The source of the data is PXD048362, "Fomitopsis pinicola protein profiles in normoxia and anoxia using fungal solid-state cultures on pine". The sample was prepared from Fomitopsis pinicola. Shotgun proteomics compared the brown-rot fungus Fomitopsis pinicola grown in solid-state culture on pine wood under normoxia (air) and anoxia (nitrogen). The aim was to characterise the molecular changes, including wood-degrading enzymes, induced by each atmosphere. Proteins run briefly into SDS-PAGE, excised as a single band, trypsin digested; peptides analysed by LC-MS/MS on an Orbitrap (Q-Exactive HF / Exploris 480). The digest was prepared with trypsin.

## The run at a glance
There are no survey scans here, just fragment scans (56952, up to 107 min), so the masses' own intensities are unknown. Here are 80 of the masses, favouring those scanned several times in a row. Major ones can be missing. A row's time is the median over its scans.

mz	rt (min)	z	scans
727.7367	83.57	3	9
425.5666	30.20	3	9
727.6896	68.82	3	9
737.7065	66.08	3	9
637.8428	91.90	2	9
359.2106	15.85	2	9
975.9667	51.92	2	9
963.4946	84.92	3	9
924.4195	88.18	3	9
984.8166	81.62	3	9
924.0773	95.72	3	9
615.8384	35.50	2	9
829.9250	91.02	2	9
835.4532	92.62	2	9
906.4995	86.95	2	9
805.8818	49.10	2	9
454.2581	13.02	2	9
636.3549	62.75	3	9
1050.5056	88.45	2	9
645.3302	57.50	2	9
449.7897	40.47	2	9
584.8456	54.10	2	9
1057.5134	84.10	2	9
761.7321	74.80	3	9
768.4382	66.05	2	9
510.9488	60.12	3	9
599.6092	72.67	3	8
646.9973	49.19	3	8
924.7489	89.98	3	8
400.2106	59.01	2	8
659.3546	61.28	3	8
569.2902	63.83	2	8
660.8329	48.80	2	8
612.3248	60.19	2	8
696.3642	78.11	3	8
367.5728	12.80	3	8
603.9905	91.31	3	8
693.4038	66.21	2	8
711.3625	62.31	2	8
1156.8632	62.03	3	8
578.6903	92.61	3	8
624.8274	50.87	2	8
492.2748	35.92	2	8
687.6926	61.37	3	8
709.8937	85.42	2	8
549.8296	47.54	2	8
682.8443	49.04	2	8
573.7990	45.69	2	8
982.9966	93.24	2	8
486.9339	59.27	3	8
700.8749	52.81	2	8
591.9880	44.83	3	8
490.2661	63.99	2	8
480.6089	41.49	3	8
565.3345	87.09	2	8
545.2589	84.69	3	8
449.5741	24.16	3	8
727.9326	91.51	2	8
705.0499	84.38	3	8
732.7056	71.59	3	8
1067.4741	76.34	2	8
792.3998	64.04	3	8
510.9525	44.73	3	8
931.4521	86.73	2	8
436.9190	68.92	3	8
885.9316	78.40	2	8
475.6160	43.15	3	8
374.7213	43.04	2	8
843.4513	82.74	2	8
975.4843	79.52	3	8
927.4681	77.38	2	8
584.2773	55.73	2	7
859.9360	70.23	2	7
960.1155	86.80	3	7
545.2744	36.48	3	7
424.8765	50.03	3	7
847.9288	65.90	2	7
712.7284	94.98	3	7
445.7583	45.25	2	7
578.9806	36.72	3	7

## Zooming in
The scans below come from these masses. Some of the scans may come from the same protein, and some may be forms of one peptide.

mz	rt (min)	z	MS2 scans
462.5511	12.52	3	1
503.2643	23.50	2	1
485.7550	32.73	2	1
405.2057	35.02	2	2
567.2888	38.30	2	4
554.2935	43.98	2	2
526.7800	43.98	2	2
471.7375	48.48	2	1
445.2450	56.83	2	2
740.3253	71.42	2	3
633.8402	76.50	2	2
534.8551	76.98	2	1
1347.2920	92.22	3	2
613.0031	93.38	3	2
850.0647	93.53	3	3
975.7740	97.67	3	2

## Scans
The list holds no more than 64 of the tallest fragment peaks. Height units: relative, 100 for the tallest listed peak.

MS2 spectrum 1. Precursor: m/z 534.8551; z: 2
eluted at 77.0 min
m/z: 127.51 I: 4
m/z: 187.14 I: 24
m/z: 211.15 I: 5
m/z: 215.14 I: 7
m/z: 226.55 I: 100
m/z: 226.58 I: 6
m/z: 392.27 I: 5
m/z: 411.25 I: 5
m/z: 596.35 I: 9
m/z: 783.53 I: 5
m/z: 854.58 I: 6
Peak annotations: a(2) at 187.14 | b(2) at 215.14 | y(8) at 854.58 | y(7)(2+) at 392.27 | y(7) at 783.53
Sequence: TLAPLVTILK (60%)
From: Uncharacterized protein (FOMPIDRAFT_1022705, S8FX31, Fomitopsis schrenkii), if the peptide is right

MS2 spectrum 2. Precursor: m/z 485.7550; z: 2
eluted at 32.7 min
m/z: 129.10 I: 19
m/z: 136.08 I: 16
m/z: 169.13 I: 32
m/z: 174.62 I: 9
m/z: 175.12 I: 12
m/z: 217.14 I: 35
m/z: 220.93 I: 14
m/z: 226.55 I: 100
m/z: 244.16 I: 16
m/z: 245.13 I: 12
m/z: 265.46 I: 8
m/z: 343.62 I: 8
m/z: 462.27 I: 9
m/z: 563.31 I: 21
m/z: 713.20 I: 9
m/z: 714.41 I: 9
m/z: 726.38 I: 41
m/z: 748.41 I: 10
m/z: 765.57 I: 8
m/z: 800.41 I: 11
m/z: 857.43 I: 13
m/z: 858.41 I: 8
Peak annotations: y(6) at 726.38 | a(2) at 217.14 | y(5) at 563.31 | imm Y at 136.08 | y(7) at 857.43 | y(1) at 175.12 | b(2) at 245.13 | y(4) at 462.27
Sequence: IMYTSISR (99%)
From: FACT complex subunit POB3 (FOMPIDRAFT_1128358, S8E236, Fomitopsis schrenkii)

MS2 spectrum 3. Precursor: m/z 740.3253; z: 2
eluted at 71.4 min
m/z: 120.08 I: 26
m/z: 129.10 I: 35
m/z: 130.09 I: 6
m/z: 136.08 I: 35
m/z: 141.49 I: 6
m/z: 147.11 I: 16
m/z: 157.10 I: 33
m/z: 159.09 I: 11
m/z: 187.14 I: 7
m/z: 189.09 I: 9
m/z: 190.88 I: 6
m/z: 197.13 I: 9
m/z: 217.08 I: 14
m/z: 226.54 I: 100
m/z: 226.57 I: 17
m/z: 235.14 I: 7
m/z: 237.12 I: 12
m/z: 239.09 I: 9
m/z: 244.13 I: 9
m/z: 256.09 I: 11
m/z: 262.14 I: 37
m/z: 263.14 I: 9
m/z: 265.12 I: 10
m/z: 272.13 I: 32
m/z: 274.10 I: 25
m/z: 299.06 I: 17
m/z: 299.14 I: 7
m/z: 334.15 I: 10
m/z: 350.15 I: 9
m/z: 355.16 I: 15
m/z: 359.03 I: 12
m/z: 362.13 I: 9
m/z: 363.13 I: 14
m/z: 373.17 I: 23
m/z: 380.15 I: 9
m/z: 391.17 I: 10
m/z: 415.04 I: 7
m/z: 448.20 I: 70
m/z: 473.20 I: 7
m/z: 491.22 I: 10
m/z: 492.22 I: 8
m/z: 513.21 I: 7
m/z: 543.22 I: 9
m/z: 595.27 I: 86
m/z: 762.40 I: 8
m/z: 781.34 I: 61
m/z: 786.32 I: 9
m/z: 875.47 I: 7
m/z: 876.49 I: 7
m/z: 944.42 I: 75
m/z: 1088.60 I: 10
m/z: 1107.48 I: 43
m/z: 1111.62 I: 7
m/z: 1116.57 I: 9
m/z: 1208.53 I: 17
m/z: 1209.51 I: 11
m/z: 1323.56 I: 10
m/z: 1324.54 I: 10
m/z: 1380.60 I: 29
Peak annotations: y(5) at 595.27 | y(7) at 944.42 | y(4) at 448.20 | y(6) at 781.34 | y(8) at 1107.48 | y(2) at 262.14 | a(2) at 129.10 | imm Y at 136.08 | b(2) at 157.10 | b(3) at 272.13 | y(11) at 1380.60 | imm F at 120.08 | int(GDT) at 274.10 | b(4) at 373.17 | y(9) at 1208.53 | y(1) at 147.11 | b(4)-H2O at 355.16 | int(DT) at 217.08 | int(TY-CO) at 237.12 | int(GDT-H2O) at 256.09 | imm W at 159.09 | int(TY) at 265.12 | y(10) at 1323.56 | int(YW) at 350.15 | int(DTY) at 380.15 | int(DTY-H2O) at 362.13 | int(DT-CO) at 189.09 | a(3) at 244.13 | int(YYW) at 513.21 | y(1)-NH3 at 130.09
Sequence: VGDTYYWFGEDK (99%)
From: CBM6 domain-containing protein (FOMPIDRAFT_49235, S8EK01, Fomitopsis schrenkii)

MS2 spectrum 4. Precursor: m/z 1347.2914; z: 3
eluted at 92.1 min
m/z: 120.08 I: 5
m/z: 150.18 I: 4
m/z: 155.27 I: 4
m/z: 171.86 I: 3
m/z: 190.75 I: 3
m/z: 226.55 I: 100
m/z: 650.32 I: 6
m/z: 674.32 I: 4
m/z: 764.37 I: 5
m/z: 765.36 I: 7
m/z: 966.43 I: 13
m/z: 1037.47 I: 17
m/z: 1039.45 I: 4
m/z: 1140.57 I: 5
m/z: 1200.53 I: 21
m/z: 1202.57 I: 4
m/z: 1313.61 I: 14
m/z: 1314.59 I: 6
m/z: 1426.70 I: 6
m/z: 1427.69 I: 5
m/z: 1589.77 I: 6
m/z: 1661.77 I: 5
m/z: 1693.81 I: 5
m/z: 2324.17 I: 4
Peak annotations: y(10) at 1200.53 | y(9) at 1037.47 | y(11) at 1313.61 | y(8) at 966.43 | y(12) at 1426.70 | y(13) at 1589.77 | y(5) at 650.32 | y(6) at 764.37 | imm F at 120.08
Sequence: GSFNPLGAQSRDESVFLDDDQTAYLLYASDNNQNFK (60%)
From: CBM6 domain-containing protein (FOMPIDRAFT_49235, S8EK01, Fomitopsis schrenkii), if the peptide is right

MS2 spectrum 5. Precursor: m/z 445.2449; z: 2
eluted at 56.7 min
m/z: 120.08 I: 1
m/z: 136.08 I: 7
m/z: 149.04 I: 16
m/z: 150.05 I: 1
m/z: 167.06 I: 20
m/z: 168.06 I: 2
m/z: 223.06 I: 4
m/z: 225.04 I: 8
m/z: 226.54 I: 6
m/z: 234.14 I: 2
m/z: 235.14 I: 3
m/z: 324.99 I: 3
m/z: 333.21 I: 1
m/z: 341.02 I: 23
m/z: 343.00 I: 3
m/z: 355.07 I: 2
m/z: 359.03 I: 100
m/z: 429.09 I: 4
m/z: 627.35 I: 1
Peak annotations: imm Y at 136.08 | a(2) at 235.14 | y(2) at 234.14 | imm F at 120.08 | y(5) at 627.35 | y(3) at 333.21
Sequence: YVFFVSK (90%)
From: FACT complex subunit POB3 (FOMPIDRAFT_1128358, S8E236, Fomitopsis schrenkii)

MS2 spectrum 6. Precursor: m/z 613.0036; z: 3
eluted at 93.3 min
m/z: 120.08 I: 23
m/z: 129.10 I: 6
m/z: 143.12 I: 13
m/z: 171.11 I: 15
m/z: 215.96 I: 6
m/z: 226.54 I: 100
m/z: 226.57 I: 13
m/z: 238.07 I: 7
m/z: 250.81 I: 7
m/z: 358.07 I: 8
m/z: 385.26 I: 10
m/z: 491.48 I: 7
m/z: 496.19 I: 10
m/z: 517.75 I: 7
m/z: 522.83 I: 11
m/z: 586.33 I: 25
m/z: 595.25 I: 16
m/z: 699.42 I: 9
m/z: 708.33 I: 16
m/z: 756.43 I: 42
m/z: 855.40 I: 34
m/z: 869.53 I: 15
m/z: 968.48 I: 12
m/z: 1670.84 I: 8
Peak annotations: y(7) at 756.43 | b(7) at 855.40 | y(5) at 586.33 | imm F at 120.08 | b(5) at 595.25 | b(6) at 708.33 | int(LG) at 171.11 | y(8) at 869.53 | int(LG-CO) at 143.12 | b(8) at 968.48 | y(3) at 385.26 | b(4) at 496.19 | y(6) at 699.42
Sequence: DDQHVLFILGLSNPIR (99%)
From: FACT complex subunit POB3 (FOMPIDRAFT_1128358, S8E236, Fomitopsis schrenkii)

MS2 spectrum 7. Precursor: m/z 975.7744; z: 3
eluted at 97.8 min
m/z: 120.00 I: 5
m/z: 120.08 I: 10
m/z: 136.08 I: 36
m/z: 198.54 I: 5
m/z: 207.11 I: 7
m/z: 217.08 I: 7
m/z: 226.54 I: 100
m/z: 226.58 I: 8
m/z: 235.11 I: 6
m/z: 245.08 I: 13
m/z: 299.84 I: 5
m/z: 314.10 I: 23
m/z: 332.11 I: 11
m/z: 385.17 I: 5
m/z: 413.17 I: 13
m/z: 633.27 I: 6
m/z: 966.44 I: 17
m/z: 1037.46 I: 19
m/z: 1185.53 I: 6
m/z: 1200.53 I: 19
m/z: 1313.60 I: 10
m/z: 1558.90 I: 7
Peak annotations: imm Y at 136.08 | b(3)-H2O at 314.10 | y(9) at 1037.46 | y(10) at 1200.53 | y(8) at 966.44 | b(2) at 245.08 | b(4)-H2O at 413.17 | b(3) at 332.11 | imm F at 120.08 | y(11) at 1313.60 | a(2) at 217.08 | int(AY-CO) at 207.11 | int(AY) at 235.11
Sequence: DESVFLDDDQTAYLLYASDNNQNFK (90%)
From: CBM6 domain-containing protein (FOMPIDRAFT_49235, S8EK01, Fomitopsis schrenkii)

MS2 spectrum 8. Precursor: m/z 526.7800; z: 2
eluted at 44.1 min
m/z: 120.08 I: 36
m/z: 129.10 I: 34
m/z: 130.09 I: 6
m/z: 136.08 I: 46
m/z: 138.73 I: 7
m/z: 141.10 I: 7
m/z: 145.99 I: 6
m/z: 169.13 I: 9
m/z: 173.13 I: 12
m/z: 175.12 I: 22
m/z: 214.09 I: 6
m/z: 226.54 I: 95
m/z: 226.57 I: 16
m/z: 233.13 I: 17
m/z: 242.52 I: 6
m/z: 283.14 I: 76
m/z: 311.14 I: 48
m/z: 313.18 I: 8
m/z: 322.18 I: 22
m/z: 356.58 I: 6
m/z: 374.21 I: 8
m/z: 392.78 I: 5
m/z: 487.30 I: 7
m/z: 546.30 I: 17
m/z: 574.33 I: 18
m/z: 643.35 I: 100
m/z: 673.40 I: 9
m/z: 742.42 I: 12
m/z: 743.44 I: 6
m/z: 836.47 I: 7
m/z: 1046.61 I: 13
Peak annotations: y(6) at 643.35 | a(2) at 283.14 | b(2) at 311.14 | imm Y at 136.08 | imm F at 120.08 | y(6)(2+) at 322.18 | y(1) at 175.12 | y(5) at 546.30 | y(7) at 742.42
Sequence: FYVPGTVNR (99%)
From: FACT complex subunit POB3 (FOMPIDRAFT_1128358, S8E236, Fomitopsis schrenkii)

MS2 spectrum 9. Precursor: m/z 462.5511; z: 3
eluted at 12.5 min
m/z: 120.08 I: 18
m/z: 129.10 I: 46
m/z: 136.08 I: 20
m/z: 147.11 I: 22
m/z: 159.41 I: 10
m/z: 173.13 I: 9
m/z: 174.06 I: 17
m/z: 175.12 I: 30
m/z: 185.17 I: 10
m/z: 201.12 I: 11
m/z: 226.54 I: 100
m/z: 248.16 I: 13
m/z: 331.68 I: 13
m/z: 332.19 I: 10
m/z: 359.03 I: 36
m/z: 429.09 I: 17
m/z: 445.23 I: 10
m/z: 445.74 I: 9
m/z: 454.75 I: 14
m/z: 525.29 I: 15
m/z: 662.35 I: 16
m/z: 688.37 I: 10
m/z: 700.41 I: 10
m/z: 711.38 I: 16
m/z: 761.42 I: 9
Peak annotations: y(1) at 175.12 | imm F at 120.08 | y(5) at 662.35 | y(4) at 525.29 | y(7)(2+) at 454.75 | y(5)(2+) at 331.68 | y(6) at 761.42
Sequence: M[+15.9949]NESFVHNHVR (99%)
From: Serine/threonine-protein phosphatase (FOMPIDRAFT_73079, S8EKY3, Fomitopsis schrenkii)

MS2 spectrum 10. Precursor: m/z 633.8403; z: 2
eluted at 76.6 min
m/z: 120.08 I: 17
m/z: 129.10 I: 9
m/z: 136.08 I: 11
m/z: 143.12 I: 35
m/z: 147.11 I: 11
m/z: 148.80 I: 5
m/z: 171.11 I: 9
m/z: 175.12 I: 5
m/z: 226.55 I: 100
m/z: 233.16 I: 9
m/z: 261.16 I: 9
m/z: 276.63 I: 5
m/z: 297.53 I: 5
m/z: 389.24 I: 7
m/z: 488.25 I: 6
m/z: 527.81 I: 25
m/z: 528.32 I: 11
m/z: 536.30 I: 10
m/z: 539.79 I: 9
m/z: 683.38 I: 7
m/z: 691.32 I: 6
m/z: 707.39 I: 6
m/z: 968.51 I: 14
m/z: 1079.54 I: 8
Peak annotations: a(2) at 143.12 | imm F at 120.08 | y(8) at 968.51 | y(1) at 147.11 | y(4) at 536.30 | b(2) at 171.11 | y(1)-H2O at 129.10 | y(9)-H2O(2+) at 539.79 | y(9)-NH3 at 1079.54 | y(5) at 683.38 | y(3) at 389.24
Sequence: AVQGDLFFLEK (99%)
From: FACT complex subunit POB3 (FOMPIDRAFT_1128358, S8E236, Fomitopsis schrenkii)

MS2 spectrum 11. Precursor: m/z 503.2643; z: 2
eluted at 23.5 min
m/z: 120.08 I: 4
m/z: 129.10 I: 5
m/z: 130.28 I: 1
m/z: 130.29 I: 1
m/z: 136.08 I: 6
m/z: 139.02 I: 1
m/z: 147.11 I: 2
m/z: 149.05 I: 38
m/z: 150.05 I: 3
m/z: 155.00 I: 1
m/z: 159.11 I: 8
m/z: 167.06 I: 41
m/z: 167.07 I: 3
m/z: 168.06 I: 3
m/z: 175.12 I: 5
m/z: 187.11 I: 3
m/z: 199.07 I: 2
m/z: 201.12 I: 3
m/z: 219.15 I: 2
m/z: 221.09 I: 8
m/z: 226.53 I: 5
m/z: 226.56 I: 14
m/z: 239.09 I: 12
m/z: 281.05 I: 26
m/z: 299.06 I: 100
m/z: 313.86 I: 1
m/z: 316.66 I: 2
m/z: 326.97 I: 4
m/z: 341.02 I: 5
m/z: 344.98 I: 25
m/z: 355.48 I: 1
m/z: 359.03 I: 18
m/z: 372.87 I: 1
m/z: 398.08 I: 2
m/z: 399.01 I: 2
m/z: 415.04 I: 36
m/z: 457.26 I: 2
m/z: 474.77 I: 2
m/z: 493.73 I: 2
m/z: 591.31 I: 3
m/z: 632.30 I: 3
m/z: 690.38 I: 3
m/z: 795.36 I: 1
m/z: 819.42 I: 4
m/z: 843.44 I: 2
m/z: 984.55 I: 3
Peak annotations: a(2) at 159.11 | y(1) at 175.12 | y(7) at 819.42 | y(5) at 591.31 | b(2) at 187.11 | y(6) at 690.38
Sequence: SVEVTVTDR (90%)
From: RlpA-like protein double-psi beta-barrel domain-containing protein (FOMPIDRAFT_160517, S8EI78, Fomitopsis schrenkii)

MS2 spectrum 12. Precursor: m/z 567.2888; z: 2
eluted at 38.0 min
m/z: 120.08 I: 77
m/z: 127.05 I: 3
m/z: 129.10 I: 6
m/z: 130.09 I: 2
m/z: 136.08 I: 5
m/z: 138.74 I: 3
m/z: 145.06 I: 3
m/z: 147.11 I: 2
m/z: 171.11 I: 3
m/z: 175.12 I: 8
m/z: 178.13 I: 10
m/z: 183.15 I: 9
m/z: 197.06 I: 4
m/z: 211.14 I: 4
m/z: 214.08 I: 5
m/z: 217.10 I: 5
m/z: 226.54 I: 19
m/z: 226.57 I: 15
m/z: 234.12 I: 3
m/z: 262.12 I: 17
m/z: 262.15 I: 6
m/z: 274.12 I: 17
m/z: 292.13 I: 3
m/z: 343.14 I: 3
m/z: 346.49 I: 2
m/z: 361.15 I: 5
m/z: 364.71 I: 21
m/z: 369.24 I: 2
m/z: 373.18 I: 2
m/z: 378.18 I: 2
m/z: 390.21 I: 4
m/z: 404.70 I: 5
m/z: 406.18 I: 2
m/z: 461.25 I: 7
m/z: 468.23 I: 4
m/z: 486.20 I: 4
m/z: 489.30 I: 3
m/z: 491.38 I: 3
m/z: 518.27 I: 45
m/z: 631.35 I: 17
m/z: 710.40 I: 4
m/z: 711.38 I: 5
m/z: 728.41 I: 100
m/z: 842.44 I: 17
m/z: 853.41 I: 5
Peak annotations: y(7) at 728.41 | imm F at 120.08 | y(5) at 518.27 | y(7)(2+) at 364.71 | int(FN) at 262.12 | y(6) at 631.35 | y(8) at 842.44 | b(3)-H2O at 274.12 | int(PL-CO) at 183.15 | y(1) at 175.12 | y(4) at 461.25 | y(2) at 262.15 | y(7)-NH3 at 711.38 | int(PL) at 211.14 | y(7)-H2O at 710.40 | b(5)-NH3 at 486.20 | y(3) at 390.21 | b(2)-H2O at 127.05 | b(3) at 292.13 | int(FN-CO) at 234.12 | int(LG) at 171.11 | b(2) at 145.06 | y(3)-NH3 at 373.18
Sequence: GSFNPLGAQSR (99%)
From: CBM6 domain-containing protein (FOMPIDRAFT_49235, S8EK01, Fomitopsis schrenkii)

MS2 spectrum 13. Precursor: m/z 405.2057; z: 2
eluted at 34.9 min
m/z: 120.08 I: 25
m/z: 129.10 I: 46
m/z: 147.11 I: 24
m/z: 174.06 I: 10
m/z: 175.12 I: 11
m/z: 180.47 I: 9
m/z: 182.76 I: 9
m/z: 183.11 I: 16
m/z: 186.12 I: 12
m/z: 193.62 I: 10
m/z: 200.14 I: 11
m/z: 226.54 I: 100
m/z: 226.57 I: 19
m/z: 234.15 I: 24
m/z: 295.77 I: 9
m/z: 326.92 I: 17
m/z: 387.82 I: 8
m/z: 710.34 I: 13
Peak annotations: no assignments
Sequence: no peptide assigned

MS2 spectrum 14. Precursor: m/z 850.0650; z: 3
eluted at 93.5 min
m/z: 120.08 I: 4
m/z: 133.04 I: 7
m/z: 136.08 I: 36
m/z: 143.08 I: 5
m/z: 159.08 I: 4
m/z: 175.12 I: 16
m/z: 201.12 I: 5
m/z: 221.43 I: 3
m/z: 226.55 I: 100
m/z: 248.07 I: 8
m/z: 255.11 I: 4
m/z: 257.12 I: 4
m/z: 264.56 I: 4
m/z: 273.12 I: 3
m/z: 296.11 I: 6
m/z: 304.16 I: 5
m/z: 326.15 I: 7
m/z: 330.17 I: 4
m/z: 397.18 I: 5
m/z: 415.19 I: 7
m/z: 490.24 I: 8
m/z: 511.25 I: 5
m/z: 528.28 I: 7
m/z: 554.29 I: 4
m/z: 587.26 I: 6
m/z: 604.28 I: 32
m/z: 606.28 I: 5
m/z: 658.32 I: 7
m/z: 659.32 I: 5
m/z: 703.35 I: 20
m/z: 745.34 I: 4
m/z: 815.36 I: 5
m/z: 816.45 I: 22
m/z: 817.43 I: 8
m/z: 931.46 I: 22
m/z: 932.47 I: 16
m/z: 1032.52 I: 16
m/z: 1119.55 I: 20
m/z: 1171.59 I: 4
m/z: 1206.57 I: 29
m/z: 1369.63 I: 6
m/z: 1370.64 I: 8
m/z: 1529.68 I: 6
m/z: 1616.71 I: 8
Peak annotations: imm Y at 136.08 | y(4) at 604.28 | y(10) at 1206.57 | y(6) at 816.45 | y(7) at 931.46 | y(5) at 703.35 | y(9) at 1119.55 | y(8) at 1032.52 | y(1) at 175.12 | b(10) at 932.47 | int(SC[+57.0215]) at 248.07 | y(13) at 1616.71 | y(11) iso1 at 1370.64 | y(3) at 490.24 | imm C(cam) at 133.04 | b(7)-NH3 at 658.32 | b(4)-H2O at 326.15 | b(6) at 528.28 | b(5) at 415.19 | y(4)-NH3 at 587.26 | y(12) at 1529.68 | y(11) at 1369.63 | y(2) at 304.16 | b(5)-H2O at 397.18 | b(2) at 143.08 | b(6)-NH3 at 511.25 | int(SA) at 159.08 | imm F at 120.08 | int(ANS-H2O) at 255.11 | b(8)-NH3 at 745.34 | b(3) at 257.12 | int(ANS) at 273.12
Sequence: AANSALFSAVSC[+57.0215]YSSTDLVNWER (99%)
From: CBM6 domain-containing protein (FOMPIDRAFT_49235, S8EK01, Fomitopsis schrenkii)

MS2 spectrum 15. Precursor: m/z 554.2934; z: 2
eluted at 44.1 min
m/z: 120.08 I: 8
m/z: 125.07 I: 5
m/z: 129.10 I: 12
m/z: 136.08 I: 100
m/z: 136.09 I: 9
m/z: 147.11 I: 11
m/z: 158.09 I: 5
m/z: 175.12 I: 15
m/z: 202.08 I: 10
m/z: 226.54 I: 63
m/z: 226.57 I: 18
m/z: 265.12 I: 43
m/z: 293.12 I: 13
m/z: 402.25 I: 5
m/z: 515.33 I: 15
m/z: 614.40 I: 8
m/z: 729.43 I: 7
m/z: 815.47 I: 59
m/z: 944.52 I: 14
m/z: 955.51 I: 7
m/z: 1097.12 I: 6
Peak annotations: imm Y at 136.08 | y(7) at 815.47 | a(2) at 265.12 | y(4) at 515.33 | y(1) at 175.12 | y(8) at 944.52 | b(2) at 293.12 | y(5) at 614.40 | y(3) at 402.25 | y(1)-NH3 at 158.09
Sequence: YESNVLNIR (99%)
From: Serine/threonine-protein phosphatase (FOMPIDRAFT_73079, S8EKY3, Fomitopsis schrenkii)

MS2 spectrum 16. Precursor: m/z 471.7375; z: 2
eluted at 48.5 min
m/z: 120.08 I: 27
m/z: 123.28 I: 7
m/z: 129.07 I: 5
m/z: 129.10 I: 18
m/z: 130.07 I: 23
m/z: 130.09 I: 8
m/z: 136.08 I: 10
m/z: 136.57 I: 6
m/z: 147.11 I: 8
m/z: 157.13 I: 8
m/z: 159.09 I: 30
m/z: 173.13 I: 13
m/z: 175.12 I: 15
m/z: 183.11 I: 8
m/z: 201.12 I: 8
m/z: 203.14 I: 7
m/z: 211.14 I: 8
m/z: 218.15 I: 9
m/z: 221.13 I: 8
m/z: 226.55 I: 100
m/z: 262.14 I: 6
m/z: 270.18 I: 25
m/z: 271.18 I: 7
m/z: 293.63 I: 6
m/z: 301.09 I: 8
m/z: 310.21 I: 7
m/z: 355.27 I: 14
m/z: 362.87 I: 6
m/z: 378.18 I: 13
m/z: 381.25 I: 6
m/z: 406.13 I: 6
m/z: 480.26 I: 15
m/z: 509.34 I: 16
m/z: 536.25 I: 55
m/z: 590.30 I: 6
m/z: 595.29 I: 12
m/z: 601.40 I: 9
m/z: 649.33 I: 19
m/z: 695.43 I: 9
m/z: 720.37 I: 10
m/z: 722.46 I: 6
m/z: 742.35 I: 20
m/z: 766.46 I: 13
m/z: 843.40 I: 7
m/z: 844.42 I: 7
Peak annotations: imm F at 120.08 | y(6) at 742.35 | y(1) at 175.12 | y(4) at 480.26 | a(2) at 173.13 | y(5) at 595.29 | b(2) at 201.12 | b(2)-H2O at 183.11 | y(7) at 843.40
Sequence: VTFDGFTR (99%)
From: FACT complex subunit POB3 (FOMPIDRAFT_1128358, S8E236, Fomitopsis schrenkii)
Another precursor seems to contribute: KPIVAWAIGTC[+57.0215]AK (3+, m/z 472.27): y(1) at 147.11 | y(2) at 218.15 | y(3) at 378.18 | y(5) at 536.25 | y(6) at 649.33 | b(6) at 695.43 | b(7) at 766.46

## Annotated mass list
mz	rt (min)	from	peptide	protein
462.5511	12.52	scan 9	M[+15.9949]NESFVHNHVR	Serine/threonine-protein phosphatase (S8EKY3)
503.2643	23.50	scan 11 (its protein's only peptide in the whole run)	SVEVTVTDR	RlpA-like protein double-psi beta-barrel domain-containing protein (S8EI78) (rests on one peptide)
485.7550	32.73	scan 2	IMYTSISR	FACT complex subunit POB3 (S8E236)
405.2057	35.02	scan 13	unassigned	-
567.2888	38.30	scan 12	GSFNPLGAQSR	CBM6 domain-containing protein (S8EK01)
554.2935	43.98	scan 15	YESNVLNIR	Serine/threonine-protein phosphatase (S8EKY3)
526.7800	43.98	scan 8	FYVPGTVNR	FACT complex subunit POB3 (S8E236)
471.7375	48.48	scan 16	VTFDGFTR	FACT complex subunit POB3 (S8E236)
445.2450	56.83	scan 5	YVFFVSK	FACT complex subunit POB3 (S8E236)
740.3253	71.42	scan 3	VGDTYYWFGEDK	CBM6 domain-containing protein (S8EK01)
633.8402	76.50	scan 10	AVQGDLFFLEK	FACT complex subunit POB3 (S8E236)
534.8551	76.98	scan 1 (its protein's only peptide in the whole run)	TLAPLVTILK (uncertain)	Uncharacterized protein (S8FX31), if the peptide is right (rests on one peptide)
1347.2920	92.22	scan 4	GSFNPLGAQSRDESVFLDDDQTAYLLYASDNNQNFK (uncertain)	CBM6 domain-containing protein (S8EK01), if the peptide is right
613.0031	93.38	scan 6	DDQHVLFILGLSNPIR	FACT complex subunit POB3 (S8E236)
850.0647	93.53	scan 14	AANSALFSAVSC[+57.0215]YSSTDLVNWER	CBM6 domain-containing protein (S8EK01)
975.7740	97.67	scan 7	DESVFLDDDQTAYLLYASDNNQNFK	CBM6 domain-containing protein (S8EK01)

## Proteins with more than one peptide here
- Scans 2, 5, 6, 8, 10 and 16: 6 peptides of FACT complex subunit POB3 (FOMPIDRAFT_1128358, S8E236, Fomitopsis schrenkii). These scans cover residues 69-76, 171-179, 255-262, 269-284 and 365-382 of its 616 residues.
- Scans 3, 7, 12 and 14: 4 peptides of CBM6 domain-containing protein (FOMPIDRAFT_49235, S8EK01, Fomitopsis schrenkii). These scans cover residues 46-80 and 145-180 of its 447 residues. Scan 4 may belong here too.
- Scans 9 and 15: 2 peptides of Serine/threonine-protein phosphatase (FOMPIDRAFT_73079, S8EKY3, Fomitopsis schrenkii). These scans cover residues 272-282 and 352-360 of its 647 residues.